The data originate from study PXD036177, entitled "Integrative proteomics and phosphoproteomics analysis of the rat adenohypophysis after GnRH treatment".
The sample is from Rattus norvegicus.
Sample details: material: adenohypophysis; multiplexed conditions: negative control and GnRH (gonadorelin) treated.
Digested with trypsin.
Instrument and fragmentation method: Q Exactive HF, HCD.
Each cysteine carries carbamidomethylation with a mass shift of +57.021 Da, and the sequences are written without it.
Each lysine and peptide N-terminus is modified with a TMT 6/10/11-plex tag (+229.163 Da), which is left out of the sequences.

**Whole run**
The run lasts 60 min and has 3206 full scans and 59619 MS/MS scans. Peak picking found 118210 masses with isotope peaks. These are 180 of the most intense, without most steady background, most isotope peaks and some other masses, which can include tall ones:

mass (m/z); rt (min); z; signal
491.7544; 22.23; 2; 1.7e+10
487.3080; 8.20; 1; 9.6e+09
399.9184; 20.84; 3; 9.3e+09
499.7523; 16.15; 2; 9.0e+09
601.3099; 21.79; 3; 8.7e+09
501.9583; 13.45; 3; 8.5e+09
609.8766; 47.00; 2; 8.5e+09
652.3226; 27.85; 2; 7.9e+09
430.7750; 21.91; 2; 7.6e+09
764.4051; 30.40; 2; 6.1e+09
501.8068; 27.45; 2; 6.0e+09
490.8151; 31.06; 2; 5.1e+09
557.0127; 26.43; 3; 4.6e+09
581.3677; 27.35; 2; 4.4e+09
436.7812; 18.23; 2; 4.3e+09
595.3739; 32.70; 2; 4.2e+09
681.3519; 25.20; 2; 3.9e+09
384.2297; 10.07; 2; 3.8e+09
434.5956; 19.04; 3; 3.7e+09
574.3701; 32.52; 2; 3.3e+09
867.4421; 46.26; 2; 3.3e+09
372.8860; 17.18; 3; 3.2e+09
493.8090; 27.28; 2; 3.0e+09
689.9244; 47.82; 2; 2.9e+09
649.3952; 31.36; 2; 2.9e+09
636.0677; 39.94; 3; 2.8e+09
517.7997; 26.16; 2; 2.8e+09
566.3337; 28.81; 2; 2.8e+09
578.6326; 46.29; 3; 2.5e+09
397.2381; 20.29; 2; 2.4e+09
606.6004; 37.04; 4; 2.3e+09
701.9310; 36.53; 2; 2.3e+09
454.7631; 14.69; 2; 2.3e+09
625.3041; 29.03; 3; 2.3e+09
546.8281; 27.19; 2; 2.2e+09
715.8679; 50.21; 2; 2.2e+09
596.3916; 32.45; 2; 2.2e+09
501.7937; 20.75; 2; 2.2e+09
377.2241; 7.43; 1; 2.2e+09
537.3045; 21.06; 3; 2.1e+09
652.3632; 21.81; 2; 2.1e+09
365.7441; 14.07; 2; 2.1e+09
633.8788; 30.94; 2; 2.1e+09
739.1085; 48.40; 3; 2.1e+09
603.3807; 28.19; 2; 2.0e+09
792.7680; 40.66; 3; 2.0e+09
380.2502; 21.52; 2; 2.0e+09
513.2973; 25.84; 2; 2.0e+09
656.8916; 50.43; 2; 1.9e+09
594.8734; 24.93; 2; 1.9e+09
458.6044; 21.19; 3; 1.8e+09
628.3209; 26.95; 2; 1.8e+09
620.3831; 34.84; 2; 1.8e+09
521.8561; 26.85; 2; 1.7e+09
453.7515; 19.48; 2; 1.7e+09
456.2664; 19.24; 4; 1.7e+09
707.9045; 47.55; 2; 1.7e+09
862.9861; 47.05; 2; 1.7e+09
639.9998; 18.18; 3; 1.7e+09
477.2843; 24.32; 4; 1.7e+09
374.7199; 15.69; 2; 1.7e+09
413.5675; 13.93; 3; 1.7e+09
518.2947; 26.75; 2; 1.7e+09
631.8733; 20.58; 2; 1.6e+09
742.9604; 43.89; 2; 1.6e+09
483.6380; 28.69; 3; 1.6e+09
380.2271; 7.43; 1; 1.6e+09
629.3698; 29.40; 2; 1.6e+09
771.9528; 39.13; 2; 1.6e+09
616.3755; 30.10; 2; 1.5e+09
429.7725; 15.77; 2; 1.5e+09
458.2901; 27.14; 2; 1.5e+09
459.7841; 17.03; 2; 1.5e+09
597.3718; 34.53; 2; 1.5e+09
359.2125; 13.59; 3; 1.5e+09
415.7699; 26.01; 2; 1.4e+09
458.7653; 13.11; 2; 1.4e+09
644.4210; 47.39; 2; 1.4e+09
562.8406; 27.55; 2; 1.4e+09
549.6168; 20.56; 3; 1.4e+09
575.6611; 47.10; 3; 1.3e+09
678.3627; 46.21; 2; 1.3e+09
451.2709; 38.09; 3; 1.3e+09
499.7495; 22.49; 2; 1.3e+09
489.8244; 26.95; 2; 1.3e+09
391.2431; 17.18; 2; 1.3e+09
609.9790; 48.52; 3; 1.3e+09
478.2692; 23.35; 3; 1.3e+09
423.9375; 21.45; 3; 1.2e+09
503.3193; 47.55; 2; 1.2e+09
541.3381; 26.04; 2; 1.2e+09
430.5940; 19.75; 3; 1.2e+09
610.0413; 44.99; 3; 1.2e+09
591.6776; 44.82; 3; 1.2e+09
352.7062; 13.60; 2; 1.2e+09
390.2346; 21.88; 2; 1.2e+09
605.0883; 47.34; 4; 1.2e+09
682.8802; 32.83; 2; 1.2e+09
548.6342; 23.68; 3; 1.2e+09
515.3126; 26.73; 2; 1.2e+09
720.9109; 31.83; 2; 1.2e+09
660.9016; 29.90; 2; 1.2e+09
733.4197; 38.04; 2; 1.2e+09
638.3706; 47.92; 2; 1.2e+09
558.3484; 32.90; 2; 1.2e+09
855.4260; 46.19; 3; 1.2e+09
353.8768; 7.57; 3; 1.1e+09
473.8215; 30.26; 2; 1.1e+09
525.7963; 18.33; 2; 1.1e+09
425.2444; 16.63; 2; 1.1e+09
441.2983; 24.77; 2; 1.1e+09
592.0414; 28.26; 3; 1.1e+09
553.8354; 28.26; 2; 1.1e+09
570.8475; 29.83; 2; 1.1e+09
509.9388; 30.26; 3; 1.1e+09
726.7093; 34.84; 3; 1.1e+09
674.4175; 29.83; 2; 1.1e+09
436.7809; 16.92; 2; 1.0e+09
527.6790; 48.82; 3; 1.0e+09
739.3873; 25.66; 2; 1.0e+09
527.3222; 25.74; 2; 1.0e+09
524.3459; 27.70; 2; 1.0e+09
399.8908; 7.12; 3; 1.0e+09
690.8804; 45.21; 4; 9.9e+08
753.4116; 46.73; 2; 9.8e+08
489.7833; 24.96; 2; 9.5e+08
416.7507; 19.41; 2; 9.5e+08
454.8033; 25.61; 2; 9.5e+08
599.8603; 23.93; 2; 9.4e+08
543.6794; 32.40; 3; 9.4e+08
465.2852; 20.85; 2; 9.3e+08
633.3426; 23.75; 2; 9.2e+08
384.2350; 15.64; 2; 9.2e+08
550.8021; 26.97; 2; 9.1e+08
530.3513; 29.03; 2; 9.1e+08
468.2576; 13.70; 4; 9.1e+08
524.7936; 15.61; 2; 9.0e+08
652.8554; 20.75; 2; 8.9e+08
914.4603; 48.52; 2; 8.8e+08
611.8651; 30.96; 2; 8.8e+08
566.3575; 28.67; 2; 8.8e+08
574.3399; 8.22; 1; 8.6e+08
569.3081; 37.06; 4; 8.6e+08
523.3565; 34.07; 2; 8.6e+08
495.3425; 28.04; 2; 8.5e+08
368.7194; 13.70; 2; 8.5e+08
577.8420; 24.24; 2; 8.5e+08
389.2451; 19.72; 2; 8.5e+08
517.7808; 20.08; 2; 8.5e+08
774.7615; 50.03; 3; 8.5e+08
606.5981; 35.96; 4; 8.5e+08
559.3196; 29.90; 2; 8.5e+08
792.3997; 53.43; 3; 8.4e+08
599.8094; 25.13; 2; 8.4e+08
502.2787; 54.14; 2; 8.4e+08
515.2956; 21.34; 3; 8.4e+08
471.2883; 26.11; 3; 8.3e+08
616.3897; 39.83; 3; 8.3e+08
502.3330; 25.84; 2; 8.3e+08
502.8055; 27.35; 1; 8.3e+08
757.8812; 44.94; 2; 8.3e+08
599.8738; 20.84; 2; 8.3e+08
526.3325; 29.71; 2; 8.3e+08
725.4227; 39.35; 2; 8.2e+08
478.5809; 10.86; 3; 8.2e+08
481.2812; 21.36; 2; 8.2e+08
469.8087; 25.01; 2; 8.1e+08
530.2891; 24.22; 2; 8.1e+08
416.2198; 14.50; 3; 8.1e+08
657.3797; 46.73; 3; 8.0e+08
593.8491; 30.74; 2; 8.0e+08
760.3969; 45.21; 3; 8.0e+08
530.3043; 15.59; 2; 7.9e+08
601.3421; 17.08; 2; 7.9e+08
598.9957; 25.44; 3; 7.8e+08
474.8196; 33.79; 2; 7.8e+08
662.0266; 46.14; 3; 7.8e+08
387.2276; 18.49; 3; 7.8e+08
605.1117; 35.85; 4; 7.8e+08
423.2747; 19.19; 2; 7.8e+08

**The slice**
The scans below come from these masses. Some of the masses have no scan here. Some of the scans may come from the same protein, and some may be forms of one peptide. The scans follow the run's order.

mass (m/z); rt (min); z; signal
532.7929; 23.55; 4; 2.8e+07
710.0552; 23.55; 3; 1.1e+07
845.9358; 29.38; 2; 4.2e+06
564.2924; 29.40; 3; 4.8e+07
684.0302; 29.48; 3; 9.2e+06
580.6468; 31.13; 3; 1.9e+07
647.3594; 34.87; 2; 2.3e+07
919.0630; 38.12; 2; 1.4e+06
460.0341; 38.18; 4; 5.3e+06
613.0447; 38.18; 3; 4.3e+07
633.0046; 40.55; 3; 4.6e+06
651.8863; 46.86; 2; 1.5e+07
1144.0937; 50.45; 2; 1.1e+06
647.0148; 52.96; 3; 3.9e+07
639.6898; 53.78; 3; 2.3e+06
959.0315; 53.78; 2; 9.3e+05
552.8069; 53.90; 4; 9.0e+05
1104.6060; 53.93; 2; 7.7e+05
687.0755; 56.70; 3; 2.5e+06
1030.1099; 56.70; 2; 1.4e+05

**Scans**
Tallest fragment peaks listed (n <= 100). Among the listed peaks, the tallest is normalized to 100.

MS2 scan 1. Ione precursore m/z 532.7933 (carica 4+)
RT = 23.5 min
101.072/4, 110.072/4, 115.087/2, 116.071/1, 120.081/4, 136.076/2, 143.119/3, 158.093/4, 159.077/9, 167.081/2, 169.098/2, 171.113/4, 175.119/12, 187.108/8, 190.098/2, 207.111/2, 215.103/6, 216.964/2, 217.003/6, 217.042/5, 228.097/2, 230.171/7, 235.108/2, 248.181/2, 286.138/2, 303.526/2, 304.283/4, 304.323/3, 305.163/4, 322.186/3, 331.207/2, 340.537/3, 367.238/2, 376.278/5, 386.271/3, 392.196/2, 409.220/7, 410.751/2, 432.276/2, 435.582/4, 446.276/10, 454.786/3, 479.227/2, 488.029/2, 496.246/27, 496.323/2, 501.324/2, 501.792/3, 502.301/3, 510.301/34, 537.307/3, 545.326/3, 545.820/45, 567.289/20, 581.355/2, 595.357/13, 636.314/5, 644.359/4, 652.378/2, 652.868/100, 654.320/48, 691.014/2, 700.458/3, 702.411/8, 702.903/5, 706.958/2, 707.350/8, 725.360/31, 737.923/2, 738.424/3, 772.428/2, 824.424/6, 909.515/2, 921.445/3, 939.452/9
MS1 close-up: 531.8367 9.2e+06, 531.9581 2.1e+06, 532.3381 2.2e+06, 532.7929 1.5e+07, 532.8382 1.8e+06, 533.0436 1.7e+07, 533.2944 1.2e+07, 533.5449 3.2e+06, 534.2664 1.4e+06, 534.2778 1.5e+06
Peak assignments:
* 175.119 = y1 +R
* 322.186 = y2 +F
* 409.220 = y3 +S
* 496.246 = y4 +S
* 567.289 = y5 +A
* 654.320 = y6 +S
* 725.360 = y7 +A
* 824.424 = y8 +V
* 939.452 = y9 +D
* 386.271 = b1 +R
* 367.238 = b4++ +PLH
* 410.751 = b5++ +S
* 446.276 = b6++ +A
* 510.301 = b7++ +Q
* 340.537 = b7+++
* 545.820 = b8++ +A
* 595.357 = b9++ +V
* 652.868 = b10++ +D
* 435.582 = b10+++
* 702.411 = b11++ +V
* 737.923 = b12++ +A
* 158.093 = y1-NH3
* 305.163 = y2-NH3
* 392.196 = y3-NH3
* 479.227 = y4-NH3
* 636.314 = y6-H2O
* 707.350 = y7-H2O
* 921.445 = y9-H2O
* 501.792 = b7-NH3++
* 537.307 = b8-NH3++
* 644.359 = b10-NH3++
* 772.428 = b13-H2O++
* 143.119 = AV-CO internal
* 159.077 = SA internal
* 171.113 = AV internal
* 187.108 = VD-CO internal
* 207.111 = SF-CO internal
* 215.103 = VD internal
* 235.108 = SF internal
* 286.138 = AVD internal
* 101.072 = immonium Q
* 110.072 = immonium H
* 120.081 = immonium F
* 230.171 = intact tag
* 738.424 = b12++ 13C
What it could be:
  RPLHSAQAVDVASASSFR (very high)

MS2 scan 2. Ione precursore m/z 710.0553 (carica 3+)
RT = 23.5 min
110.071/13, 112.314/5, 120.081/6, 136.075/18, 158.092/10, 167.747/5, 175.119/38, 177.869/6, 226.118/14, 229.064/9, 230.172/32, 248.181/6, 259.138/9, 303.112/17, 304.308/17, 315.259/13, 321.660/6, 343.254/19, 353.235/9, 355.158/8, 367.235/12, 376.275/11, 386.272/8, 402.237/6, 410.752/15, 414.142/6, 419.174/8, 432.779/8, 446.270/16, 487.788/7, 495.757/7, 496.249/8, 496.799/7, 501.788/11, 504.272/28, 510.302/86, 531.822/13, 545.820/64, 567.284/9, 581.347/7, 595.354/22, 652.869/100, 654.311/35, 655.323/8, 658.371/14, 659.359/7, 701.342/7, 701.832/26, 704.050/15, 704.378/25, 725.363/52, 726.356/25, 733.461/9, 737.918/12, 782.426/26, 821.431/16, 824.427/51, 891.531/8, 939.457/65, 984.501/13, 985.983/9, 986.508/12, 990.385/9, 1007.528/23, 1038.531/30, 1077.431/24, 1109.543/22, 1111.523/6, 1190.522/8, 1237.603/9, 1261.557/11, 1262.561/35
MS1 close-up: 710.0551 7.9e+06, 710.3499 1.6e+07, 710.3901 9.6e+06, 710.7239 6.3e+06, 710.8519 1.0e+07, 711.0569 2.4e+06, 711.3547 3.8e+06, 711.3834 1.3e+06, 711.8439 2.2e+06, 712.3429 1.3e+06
The same neutral mass as scan 1, in a different charge state and at about the same time. Recurring here: scan 1's b12++, y1, y4, y5, y6, y7, y8 and y9.
Peak assignments:
* 175.119 = y1 +R
* 496.249 = y4 +SSF
* 567.284 = y5 +A
* 654.311 = y6 +S
* 725.363 = y7 +A
* 824.427 = y8 +V
* 939.457 = y9 +D
* 1038.531 = y10 +V
* 1109.543 = y11 +A
* 1237.603 = y12 +Q
* 386.272 = b1 +R
* 733.461 = b4 +PLH
* 367.235 = b4++
* 410.752 = b5++ +S
* 891.531 = b6 +A
* 446.270 = b6++
* 510.302 = b7++ +Q
* 545.820 = b8++ +A
* 595.354 = b9++ +V
* 652.869 = b10++ +D
* 737.918 = b12++ +VA
* 158.092 = y1-NH3
* 402.237 = b5-NH3++
* 501.788 = b7-NH3++
* 704.050 = parent-H2O+++
* 704.378 = parent-NH3+++
* 110.071 = immonium H
* 120.081 = immonium F
* 230.172 = intact tag
What it could be:
  RPLHSAQAVDVASASSFR (very high)

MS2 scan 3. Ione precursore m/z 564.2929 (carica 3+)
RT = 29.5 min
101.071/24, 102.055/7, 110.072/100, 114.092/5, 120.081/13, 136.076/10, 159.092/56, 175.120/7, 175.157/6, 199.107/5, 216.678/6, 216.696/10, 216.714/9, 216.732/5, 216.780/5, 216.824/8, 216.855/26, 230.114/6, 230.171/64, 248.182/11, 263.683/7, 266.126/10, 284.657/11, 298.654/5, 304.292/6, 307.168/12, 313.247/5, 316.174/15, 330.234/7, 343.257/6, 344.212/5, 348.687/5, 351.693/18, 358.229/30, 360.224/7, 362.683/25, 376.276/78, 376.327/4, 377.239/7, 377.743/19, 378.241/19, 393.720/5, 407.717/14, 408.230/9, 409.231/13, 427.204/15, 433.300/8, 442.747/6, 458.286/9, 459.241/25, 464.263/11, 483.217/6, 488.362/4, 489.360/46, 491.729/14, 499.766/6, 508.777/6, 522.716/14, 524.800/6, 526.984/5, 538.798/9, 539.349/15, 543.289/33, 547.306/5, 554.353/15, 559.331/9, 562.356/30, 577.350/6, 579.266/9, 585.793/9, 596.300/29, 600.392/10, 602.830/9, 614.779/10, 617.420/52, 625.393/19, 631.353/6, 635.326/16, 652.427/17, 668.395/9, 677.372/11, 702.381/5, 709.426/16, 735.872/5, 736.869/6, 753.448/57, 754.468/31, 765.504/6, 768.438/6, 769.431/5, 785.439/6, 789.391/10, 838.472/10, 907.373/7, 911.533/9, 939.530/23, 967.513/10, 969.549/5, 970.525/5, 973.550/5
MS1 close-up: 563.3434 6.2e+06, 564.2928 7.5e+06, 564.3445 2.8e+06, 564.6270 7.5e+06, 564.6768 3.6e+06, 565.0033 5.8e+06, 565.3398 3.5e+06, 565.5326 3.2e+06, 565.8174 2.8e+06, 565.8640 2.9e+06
Peak assignments:
* 376.276 = y1 +K
* 562.356 = y2 +W
* 709.426 = y3 +F
* 838.472 = y4 +E
* 967.513 = y5 +E
* 344.212 = b1 +N
* 459.241 = b2 +D
* 596.300 = b3 +H
* 298.654 = b3++
* 362.683 = b4++ +Q
* 427.204 = b5++ +E
* 491.729 = b6++ +E
* 483.217 = b6-NH3++
* 101.071 = immonium Q
* 102.055 = immonium E
* 110.072 = immonium H
* 120.081 = immonium F
* 159.092 = immonium W
* 230.171 = intact tag
What it could be:
  NDHQEEFWK (very high)

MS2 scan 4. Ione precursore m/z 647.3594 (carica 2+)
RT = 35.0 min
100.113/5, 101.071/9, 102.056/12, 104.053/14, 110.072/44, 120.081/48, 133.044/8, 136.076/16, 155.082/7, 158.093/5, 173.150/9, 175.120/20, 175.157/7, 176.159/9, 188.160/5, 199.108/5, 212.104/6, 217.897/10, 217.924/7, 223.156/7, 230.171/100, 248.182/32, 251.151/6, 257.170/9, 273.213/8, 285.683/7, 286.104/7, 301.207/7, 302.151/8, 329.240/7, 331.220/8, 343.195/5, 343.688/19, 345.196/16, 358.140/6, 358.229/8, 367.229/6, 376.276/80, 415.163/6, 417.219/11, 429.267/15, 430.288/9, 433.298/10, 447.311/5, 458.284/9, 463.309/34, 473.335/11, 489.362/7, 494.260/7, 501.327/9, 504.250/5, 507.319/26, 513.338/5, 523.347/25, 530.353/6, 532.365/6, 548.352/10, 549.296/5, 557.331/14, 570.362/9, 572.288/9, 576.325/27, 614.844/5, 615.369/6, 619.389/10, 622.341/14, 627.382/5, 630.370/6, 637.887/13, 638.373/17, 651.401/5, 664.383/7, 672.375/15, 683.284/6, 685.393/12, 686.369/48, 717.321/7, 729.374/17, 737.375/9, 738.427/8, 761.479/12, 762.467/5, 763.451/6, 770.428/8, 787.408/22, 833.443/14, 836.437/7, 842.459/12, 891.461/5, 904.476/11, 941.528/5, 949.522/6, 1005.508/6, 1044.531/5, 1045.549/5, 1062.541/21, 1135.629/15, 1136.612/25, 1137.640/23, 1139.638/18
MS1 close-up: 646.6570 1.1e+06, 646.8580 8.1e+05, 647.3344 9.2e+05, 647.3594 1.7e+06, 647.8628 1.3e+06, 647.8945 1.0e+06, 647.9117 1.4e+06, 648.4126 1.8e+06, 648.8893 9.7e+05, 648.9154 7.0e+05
Peak assignments:
* 376.276 = y1 +K
* 507.319 = y2 +M
* 622.341 = y3 +D
* 737.375 = y4 +N(deam)
* 836.437 = y5 +V
* 949.522 = y6 +L
* 345.196 = b1 +D
* 458.284 = b2 +L
* 672.375 = b4 +VN(deam)
* 787.408 = b5 +D
* 430.288 = a2
* 104.053 = immonium M
* 230.171 = intact tag
What it could be:
  DLVN(deam)DMK (very high)

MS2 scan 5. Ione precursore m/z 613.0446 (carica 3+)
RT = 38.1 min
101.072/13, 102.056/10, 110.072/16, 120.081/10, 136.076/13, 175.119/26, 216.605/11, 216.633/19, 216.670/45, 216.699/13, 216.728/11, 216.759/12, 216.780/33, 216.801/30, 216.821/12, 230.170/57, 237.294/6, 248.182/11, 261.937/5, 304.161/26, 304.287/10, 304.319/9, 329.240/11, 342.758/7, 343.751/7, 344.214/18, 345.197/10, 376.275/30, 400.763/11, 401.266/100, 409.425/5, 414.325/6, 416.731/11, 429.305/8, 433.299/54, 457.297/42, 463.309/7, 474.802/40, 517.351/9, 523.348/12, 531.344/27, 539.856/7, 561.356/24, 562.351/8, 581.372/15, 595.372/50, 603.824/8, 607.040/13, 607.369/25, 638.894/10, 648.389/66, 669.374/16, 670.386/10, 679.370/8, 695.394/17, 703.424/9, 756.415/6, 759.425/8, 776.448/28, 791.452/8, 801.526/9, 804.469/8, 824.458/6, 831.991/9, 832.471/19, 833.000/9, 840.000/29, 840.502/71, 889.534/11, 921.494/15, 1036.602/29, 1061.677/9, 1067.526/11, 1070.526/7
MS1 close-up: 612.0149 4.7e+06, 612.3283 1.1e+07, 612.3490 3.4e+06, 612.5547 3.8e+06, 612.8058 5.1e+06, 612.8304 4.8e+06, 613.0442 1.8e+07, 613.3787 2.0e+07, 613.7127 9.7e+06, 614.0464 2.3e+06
Peak assignments:
* 376.275 = y1 +K
* 433.299 = y2 +G
* 561.356 = y3 +Q
* 648.389 = y4 +S
* 776.448 = y5 +Q
* 889.534 = y6 +L
* 1036.602 = y7 +F
* 329.240 = b1 +V
* 343.751 = b2++ +K
* 801.526 = b3 +D
* 401.266 = b3++
* 474.802 = b4++ +F
* 1061.677 = b5 +L
* 531.344 = b5++
* 595.372 = b6++ +Q
* 638.894 = b7++ +S
* 759.425 = y5-NH3
* 607.040 = parent-H2O+++
* 607.369 = parent-NH3+++
* 101.072 = immonium Q
* 120.081 = immonium F
* 230.170 = intact tag
What it could be:
  VKDFLQSQGK (very high)

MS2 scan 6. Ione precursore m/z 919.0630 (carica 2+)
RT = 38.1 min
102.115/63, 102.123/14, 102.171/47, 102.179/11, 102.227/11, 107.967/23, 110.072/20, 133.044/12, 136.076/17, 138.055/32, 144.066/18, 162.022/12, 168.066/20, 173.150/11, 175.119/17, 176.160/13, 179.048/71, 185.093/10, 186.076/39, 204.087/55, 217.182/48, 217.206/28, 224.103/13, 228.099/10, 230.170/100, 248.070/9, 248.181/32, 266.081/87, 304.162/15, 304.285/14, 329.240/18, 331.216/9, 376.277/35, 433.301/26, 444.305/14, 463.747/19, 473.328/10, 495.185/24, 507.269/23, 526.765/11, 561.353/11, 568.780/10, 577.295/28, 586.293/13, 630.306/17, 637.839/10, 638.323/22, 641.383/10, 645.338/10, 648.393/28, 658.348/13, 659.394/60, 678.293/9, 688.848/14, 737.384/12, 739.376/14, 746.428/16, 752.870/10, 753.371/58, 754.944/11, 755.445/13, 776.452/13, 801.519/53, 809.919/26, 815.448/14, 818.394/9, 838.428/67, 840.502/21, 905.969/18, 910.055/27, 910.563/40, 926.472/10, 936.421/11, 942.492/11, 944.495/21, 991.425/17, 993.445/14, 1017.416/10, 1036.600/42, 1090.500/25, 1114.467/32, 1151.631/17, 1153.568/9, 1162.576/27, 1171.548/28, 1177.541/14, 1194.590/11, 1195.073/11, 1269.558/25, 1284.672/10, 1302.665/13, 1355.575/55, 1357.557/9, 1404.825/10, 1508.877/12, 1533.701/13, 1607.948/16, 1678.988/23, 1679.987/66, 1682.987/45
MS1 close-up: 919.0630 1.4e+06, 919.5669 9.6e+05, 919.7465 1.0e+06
The same neutral mass as scan 5, in a different charge state and at about the same time. Recurring here: scan 5's b1, b3, y1, y2, y3, y4, y5 and y7.
Peak assignments:
* 376.277 = y1 +K
* 433.301 = y2 +G
* 561.353 = y3 +Q
* 648.393 = y4 +S
* 776.452 = y5 +Q
* 1036.600 = y7 +FL
* 1151.631 = y8 +D
* 1508.877 = y9 +K
* 754.944 = y9++
* 329.240 = b1 +V
* 801.519 = b3 +KD
* 1404.825 = b8
* 746.428 = y9-NH3++
* 910.055 = parent-H2O++
* 910.563 = parent-NH3++
* 230.170 = intact tag
* 755.445 = y9++ 13C
What it could be:
  VKDFLQSQGK (very high)

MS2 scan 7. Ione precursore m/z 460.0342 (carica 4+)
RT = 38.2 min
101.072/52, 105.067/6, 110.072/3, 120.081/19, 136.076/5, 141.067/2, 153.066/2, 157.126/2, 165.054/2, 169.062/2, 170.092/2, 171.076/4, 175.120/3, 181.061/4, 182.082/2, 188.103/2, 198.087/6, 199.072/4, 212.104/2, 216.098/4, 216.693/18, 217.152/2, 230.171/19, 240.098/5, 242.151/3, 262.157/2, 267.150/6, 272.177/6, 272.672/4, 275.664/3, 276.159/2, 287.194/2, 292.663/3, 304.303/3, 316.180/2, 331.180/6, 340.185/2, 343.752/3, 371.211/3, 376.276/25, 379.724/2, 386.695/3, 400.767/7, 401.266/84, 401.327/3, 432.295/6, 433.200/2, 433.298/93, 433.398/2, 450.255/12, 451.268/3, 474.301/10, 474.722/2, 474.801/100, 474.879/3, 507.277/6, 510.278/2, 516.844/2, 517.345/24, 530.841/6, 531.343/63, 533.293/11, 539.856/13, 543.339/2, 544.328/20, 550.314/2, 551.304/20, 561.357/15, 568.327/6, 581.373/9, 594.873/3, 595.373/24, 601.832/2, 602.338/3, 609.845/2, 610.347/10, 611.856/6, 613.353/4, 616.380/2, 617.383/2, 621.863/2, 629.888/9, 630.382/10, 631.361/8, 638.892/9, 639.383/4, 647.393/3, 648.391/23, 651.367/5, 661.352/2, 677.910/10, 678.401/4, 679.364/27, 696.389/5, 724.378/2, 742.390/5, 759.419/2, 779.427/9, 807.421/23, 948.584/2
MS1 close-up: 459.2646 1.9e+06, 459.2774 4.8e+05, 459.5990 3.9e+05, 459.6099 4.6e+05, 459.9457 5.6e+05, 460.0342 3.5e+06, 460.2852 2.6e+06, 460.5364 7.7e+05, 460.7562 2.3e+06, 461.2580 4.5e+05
Same neutral mass as scan 6, in a different charge state and at about the same time. Shared peaks include scan 6's y1, y2, y3 and y4.
Peak assignments:
* 376.276 = y1 +K
* 433.298 = y2 +G
* 217.152 = y2++
* 561.357 = y3 +Q
* 648.391 = y4 +S
* 343.752 = b2++ +VK
* 401.266 = b3++ +D
* 474.801 = b4++ +F
* 531.343 = b5++ +L
* 595.373 = b6++ +Q
* 638.892 = b7++ +S
* 544.328 = y3-NH3
* 272.672 = y3-NH3++
* 630.382 = y4-H2O
* 631.361 = y4-NH3
* 759.419 = y5-NH3
* 379.724 = y5-H2O++
* 629.888 = b7-H2O++
* 188.103 = QS-CO internal
* 198.087 = QS-H2O internal
* 216.098 = QS internal
* 242.151 = LQ internal
* 101.072 = immonium Q
* 120.081 = immonium F
* 230.171 = intact tag
What it could be:
  VKDFLQSQGK (very high)

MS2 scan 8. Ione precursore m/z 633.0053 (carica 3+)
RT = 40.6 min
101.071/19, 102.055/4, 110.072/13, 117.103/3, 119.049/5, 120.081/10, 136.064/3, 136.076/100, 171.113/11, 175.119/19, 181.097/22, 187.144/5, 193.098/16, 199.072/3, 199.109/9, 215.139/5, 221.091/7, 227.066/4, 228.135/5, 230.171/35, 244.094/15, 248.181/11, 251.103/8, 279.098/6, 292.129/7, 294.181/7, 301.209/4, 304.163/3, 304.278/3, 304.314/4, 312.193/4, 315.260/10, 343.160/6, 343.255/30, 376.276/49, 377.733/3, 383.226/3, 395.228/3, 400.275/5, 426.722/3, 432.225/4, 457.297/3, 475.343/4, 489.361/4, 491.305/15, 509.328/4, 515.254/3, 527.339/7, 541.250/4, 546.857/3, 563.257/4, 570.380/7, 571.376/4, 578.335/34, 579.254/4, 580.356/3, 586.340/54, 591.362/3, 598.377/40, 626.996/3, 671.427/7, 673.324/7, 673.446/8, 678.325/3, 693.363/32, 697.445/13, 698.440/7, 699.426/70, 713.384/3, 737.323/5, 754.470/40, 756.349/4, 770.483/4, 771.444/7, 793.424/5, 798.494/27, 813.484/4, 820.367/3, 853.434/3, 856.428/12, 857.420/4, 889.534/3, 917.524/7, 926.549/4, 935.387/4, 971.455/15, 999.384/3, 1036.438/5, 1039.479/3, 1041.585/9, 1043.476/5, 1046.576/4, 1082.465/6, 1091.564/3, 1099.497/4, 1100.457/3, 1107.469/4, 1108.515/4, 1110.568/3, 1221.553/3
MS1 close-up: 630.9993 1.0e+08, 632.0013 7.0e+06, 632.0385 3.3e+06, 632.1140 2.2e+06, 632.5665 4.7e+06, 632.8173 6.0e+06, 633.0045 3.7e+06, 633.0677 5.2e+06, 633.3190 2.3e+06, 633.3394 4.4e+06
Peak assignments:
* 376.276 = y1 +K
* 491.305 = y2 +D
* 578.335 = y3 +S
* 693.363 = y4 +D
* 856.428 = y5 +Y
* 971.455 = y6 +D
* 301.209 = b1 +A
* 400.275 = b2 +V
* 457.297 = b3 +G
* 586.340 = b4 +E
* 699.426 = b5 +I
* 798.494 = b6 +V
* 926.549 = b7 +Q
* 1041.585 = b8 +D
* 541.250 = y7-H2O++
* 671.427 = a5
* 626.996 = parent-H2O+++
* 228.135 = VQ internal
* 244.094 = QD internal
* 251.103 = DY-CO internal
* 279.098 = DY internal
* 343.160 = VQD internal
* 101.071 = immonium Q
* 102.055 = immonium E
* 136.076 = immonium Y
* 230.171 = intact tag
What it could be:
  AVGEIVQDYDSDK (very high)

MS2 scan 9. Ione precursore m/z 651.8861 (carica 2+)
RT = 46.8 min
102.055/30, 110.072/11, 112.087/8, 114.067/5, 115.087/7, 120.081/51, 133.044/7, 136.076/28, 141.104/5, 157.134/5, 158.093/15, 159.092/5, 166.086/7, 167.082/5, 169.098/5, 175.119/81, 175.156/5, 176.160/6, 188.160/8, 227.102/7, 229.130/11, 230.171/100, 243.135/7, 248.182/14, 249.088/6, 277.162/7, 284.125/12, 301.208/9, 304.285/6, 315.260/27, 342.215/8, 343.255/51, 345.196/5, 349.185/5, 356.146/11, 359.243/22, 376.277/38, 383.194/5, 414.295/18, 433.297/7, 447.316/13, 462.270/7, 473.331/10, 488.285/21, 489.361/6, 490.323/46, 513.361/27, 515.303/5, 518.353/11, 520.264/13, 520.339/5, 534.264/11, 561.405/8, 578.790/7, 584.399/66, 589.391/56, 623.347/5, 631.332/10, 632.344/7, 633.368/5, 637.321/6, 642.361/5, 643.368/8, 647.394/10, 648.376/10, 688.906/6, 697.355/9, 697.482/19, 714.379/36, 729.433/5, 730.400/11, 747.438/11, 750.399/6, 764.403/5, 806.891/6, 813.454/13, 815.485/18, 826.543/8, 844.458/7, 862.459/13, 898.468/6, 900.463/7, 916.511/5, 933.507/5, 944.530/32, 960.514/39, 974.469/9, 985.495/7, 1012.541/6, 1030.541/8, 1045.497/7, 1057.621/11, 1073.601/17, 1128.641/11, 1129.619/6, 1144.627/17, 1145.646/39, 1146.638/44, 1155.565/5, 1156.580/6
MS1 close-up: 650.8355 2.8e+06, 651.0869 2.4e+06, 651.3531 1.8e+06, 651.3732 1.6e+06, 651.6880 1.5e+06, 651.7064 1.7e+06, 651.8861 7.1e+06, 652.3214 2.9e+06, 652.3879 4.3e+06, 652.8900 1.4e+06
Peak assignments:
* 175.119 = y1 +R
* 359.243 = y3 +LA
* 488.285 = y4 +E
* 714.379 = y6 +PE
* 813.454 = y7 +V
* 960.514 = y8 +F
* 343.255 = b1 +L
* 490.323 = b2 +F
* 589.391 = b3 +V
* 815.485 = b5 +PE
* 944.530 = b6 +E
* 1057.621 = b7 +L
* 1128.641 = b8 +A
* 158.093 = y1-NH3
* 229.130 = y2-NH3
* 342.215 = y3-NH3
* 697.355 = y6-NH3
* 349.185 = y6-NH3++
* 315.260 = a1
* 561.405 = a3
* 643.368 = parent-NH3++
* 356.146 = PEE internal
* 102.055 = immonium E
* 112.087 = immonium R-NH3
* 120.081 = immonium F
* 230.171 = intact tag
What it could be:
  LFVPEELAR (very high)

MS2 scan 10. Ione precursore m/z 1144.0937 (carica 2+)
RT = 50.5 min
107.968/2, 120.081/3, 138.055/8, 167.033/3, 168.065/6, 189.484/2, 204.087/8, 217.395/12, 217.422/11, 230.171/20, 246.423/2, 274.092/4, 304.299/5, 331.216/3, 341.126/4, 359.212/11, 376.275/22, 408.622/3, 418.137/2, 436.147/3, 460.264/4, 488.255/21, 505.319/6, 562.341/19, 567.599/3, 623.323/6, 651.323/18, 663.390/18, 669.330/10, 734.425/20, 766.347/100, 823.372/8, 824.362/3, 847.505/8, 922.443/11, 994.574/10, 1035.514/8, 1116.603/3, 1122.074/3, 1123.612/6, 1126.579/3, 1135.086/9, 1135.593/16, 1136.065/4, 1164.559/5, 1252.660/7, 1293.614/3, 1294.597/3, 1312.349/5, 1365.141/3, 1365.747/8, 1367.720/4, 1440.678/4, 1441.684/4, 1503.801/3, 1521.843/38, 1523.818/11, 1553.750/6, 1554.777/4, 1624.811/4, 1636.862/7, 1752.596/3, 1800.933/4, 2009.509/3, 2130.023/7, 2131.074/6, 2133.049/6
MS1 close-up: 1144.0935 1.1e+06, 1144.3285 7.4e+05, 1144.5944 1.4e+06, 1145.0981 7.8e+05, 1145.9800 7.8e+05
Peak assignments:
* 376.275 = y1 +K
* 505.319 = y2 +E
* 562.341 = y3 +G
* 663.390 = y4 +T
* 734.425 = y5 +A
* 847.505 = y6 +L
* 994.574 = y7 +F
* 1123.612 = y8 +E
* 1252.660 = y9 +E
* 1365.747 = y10 +I
* 1521.843 = y12 +GV
* 1636.862 = y13 +N(deam)
* 359.212 = b1 +E
* 488.255 = b2 +E
* 651.323 = b3 +Y
* 766.347 = b4 +N(deam)
* 823.372 = b5 +G
* 922.443 = b6 +V
* 1035.514 = b7 +I
* 1164.559 = b8 +E
* 1293.614 = b9 +E
* 1440.678 = b10 +F
* 1553.750 = b11 +L
* 1624.811 = b12 +A
* 1503.801 = y12-H2O
* 331.216 = a1
* 460.264 = a2
* 623.323 = a3
* 1135.086 = parent-H2O++
* 1135.593 = parent-NH3++
* 120.081 = immonium F
* 230.171 = intact tag
* 1441.684 = b10 13C
What it could be:
  EEYN(deam)GVIEEFLATGEK (very high)

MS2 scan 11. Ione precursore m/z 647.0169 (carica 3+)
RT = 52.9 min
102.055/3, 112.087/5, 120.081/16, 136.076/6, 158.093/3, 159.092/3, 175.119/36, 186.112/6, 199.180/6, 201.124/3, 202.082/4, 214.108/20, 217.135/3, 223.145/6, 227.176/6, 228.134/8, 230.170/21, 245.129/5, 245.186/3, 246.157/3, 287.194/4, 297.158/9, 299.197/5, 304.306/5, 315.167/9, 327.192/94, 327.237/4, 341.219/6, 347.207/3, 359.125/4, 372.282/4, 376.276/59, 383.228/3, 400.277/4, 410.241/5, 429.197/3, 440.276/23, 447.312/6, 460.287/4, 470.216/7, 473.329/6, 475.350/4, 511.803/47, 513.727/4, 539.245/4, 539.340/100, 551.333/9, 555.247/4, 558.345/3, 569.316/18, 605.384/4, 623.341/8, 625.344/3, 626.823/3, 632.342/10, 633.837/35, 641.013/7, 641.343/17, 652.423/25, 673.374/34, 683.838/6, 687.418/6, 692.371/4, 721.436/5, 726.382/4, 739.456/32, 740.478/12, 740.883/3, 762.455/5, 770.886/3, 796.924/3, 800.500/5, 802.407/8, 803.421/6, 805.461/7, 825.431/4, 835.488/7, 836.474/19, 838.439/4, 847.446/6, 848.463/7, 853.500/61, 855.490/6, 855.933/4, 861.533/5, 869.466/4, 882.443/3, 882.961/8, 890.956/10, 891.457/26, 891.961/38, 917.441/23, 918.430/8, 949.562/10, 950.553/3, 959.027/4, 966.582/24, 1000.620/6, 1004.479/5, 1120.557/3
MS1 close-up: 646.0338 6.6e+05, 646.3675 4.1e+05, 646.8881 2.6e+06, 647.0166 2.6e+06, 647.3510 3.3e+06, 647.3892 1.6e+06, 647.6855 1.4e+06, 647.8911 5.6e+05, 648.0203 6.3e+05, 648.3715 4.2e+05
Peak assignments: none
What it could be: unassigned

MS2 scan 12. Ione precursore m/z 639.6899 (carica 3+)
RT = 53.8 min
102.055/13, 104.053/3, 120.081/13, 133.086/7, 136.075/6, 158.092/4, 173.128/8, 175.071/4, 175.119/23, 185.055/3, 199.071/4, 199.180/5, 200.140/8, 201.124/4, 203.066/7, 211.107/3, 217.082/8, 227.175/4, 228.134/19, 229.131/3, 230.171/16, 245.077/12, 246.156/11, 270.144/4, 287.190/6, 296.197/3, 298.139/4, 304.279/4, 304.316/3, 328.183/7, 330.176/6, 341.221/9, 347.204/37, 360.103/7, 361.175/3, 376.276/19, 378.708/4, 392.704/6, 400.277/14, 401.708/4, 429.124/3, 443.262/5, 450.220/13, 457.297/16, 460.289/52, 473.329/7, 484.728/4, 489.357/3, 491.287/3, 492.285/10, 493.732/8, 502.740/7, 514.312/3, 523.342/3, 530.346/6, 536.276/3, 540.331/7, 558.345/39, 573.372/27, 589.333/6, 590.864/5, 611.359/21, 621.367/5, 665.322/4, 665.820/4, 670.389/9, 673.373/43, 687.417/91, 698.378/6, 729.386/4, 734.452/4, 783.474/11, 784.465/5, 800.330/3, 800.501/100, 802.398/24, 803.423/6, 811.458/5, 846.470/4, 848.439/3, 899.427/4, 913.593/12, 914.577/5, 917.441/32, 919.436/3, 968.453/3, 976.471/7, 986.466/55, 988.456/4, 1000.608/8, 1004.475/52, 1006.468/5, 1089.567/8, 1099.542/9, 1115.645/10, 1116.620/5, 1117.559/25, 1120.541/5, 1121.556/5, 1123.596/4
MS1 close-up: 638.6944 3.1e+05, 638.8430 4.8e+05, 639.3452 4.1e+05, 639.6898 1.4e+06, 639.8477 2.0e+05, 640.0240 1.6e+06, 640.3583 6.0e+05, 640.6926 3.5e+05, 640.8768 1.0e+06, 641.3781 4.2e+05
Peak assignments:
* 175.119 = y1 +R
* 246.156 = y2 +A
* 347.204 = y3 +T
* 460.289 = y4 +L
* 573.372 = y5 +L
* 687.417 = y6 +N
* 800.501 = y7 +L
* 913.593 = y8 +I
* 1000.608 = y9 +S
* 1115.645 = y10 +D
* 287.190 = b1 +G
* 400.277 = b2 +L
* 457.297 = b3 +G
* 558.345 = b4 +T
* 673.373 = b5 +D
* 917.441 = b7 +ED
* 1004.475 = b8 +S
* 1117.559 = b9 +I
* 158.092 = y1-NH3
* 229.131 = y2-NH3
* 330.176 = y3-NH3
* 443.262 = y4-NH3
* 670.389 = y6-NH3
* 783.474 = y7-NH3
* 540.331 = b4-H2O
* 899.427 = b7-H2O
* 986.466 = b8-H2O
* 1099.542 = b9-H2O
* 1089.567 = a9
* 173.128 = SI-CO internal
* 175.071 = DS-CO internal
* 185.055 = DS-H2O internal
* 199.071 = TD-H2O internal
* 199.180 = IL-CO internal
* 200.140 = LN-CO internal
* 201.124 = SI internal
* 203.066 = DS internal
* 217.082 = TD internal
* 227.175 = IL internal
* 228.134 = LN internal
* 245.077 = DE internal
* 341.221 = ILN internal
* 360.103 = DED internal
* 102.055 = immonium E
* 230.171 = intact tag
What it could be:
  GLGTDEDSILNLLTAR (very high)

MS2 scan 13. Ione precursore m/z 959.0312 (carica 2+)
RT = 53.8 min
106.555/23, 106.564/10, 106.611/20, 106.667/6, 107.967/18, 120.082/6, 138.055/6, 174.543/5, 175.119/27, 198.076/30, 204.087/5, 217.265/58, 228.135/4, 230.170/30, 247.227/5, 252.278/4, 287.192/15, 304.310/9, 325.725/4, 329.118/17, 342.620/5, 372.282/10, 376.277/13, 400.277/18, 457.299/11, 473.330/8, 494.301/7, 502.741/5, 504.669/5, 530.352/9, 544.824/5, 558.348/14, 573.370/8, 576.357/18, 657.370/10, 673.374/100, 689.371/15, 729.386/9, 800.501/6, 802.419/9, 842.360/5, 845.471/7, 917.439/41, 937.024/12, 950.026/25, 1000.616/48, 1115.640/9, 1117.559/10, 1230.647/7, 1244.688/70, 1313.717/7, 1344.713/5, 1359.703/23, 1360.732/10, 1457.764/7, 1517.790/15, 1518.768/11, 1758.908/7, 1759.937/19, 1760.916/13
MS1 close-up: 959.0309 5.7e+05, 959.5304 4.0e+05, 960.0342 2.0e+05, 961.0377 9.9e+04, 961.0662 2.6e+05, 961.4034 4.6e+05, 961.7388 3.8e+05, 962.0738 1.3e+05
Same neutral mass as scan 12, at another charge and at about the same time. Shared peaks include scan 12's b5, b7, b9, y1, y5, y7, y9 and y10.
Peak assignments:
* 175.119 = y1 +R
* 573.370 = y5
* 800.501 = y7 +LN
* 1000.616 = y9 +SI
* 1115.640 = y10 +D
* 1244.688 = y11 +E
* 1359.703 = y12 +D
* 1517.790 = y14 +GT
* 287.192 = b1 +G
* 400.277 = b2 +L
* 457.299 = b3 +G
* 558.348 = b4 +T
* 673.374 = b5 +D
* 802.419 = b6 +E
* 917.439 = b7 +D
* 1117.559 = b9 +SI
* 1230.647 = b10 +L
* 1457.764 = b12 +NL
* 372.282 = a2
* 530.352 = a4
* 950.026 = parent-H2O++
* 228.135 = LN internal
* 230.170 = intact tag
What it could be:
  GLGTDEDSILNLLTAR (very high)

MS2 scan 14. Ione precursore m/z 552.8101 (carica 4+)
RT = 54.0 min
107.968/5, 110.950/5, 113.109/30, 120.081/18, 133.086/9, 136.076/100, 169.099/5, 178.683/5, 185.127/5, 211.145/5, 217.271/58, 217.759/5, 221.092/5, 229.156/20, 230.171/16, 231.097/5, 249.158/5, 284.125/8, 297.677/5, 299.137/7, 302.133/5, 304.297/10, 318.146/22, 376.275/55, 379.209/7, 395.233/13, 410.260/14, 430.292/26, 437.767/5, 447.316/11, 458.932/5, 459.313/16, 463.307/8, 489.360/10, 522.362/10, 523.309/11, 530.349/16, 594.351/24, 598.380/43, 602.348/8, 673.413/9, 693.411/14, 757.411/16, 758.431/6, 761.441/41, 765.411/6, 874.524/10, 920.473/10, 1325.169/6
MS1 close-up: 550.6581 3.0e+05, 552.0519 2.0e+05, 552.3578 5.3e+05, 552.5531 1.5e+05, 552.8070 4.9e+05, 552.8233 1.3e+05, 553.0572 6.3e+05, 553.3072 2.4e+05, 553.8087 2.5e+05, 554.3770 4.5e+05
Peak assignments:
* 376.275 = y1 +K
* 523.309 = y2 +M(ox)
* 594.351 = y3 +A
* 297.677 = y3++
* 757.411 = y4 +Y
* 379.209 = y4++
* 920.473 = y5 +Y
* 598.380 = b4
* 761.441 = b5 +Y
* 874.524 = b6 +L
* 459.313 = y2-CH4SO
* 530.349 = y3-CH4SO
* 693.411 = y4-CH4SO
* 169.099 = PA internal
* 185.127 = LA internal
* 211.145 = IP internal
* 231.097 = ET internal
* 284.125 = AET-H2O internal
* 302.133 = AET internal
* 136.076 = immonium Y
* 230.171 = intact tag
What it could be:
  SIPAYLAETLYYAM(ox)K (very high)

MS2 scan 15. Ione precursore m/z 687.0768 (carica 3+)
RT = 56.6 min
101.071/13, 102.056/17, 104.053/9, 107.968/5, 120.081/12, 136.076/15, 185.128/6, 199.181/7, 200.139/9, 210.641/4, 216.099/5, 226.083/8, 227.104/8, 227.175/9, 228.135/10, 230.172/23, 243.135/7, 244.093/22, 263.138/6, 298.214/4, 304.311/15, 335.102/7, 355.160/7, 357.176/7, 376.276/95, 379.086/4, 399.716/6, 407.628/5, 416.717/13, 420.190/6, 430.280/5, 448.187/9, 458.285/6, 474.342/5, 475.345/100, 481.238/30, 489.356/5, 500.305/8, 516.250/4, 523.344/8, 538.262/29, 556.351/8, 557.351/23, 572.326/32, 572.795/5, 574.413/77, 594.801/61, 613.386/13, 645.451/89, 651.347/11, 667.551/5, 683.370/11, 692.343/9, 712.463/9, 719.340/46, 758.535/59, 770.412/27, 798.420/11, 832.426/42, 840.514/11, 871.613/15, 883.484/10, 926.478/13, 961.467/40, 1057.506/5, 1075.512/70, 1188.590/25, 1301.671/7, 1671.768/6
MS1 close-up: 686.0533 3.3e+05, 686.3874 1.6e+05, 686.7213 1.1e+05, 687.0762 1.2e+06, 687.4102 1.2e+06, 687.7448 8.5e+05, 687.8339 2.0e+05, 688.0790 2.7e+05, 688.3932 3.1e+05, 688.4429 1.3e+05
Peak assignments:
* 376.276 = y1 +K
* 475.345 = y2 +V
* 574.413 = y3 +V
* 645.451 = y4 +A
* 758.535 = y5 +L
* 871.613 = y6 +L
* 719.340 = b5
* 832.426 = b6 +L
* 961.467 = b7 +E
* 1075.512 = b8 +N
* 1188.590 = b9 +L
* 1301.671 = b10 +L
* 1057.506 = b8-H2O
* 185.128 = LA internal
* 199.181 = LL-CO internal
* 200.139 = NL-CO internal
* 216.099 = EN-CO internal
* 226.083 = EN-H2O internal
* 227.175 = LL internal
* 228.135 = NL internal
* 243.135 = LE internal
* 244.093 = EN internal
* 298.214 = LLA internal
* 357.176 = LEN internal
* 102.056 = immonium E
* 230.172 = intact tag
What it could be:
  ETSGN(deam)LENLLLAVVK (high)

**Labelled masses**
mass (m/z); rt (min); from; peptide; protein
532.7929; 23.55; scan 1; RPLHSAQAVDVASASSFR; Rnpep
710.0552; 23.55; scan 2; RPLHSAQAVDVASASSFR; Rnpep
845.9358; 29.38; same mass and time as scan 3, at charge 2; NDHQEEFWK; Rnpep
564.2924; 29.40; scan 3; NDHQEEFWK; Rnpep
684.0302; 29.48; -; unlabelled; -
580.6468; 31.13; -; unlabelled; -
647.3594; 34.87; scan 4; DLVN(deam)DMK; Anxa5
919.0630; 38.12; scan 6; VKDFLQSQGK; Rnpep
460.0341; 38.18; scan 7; VKDFLQSQGK; Rnpep
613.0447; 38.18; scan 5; VKDFLQSQGK; Rnpep
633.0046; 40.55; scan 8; AVGEIVQDYDSDK; Cpne8
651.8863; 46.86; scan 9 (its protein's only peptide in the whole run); LFVPEELAR; Cyb5d2 (rests on one peptide)
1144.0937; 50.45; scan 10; EEYN(deam)GVIEEFLATGEK; Rnpep
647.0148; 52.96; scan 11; unlabelled; -
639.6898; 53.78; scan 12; GLGTDEDSILNLLTAR; Anxa5
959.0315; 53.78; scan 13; GLGTDEDSILNLLTAR; Anxa5
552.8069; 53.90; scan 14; SIPAYLAETLYYAM(ox)K; Anxa5
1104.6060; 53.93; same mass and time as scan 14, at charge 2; SIPAYLAETLYYAM(ox)K; Anxa5
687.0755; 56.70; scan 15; ETSGN(deam)LENLLLAVVK; Anxa5
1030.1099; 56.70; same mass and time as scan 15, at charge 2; ETSGN(deam)LENLLLAVVK; Anxa5

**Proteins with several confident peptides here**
- Scans 1, 2, 3, 5, 6, 7 and 10: 4 peptides of Aminopeptidase B (Rnpep, O09175). These scans cover residues 15-32, 261-276 and 582-600 of its 650 residues.
- Scans 4, 12, 13, 14 and 15: 4 peptides of Annexin A5 (Anxa5, P14668). These scans cover residues 28-43, 62-68, 226-240 and 244-258 of its 319 residues.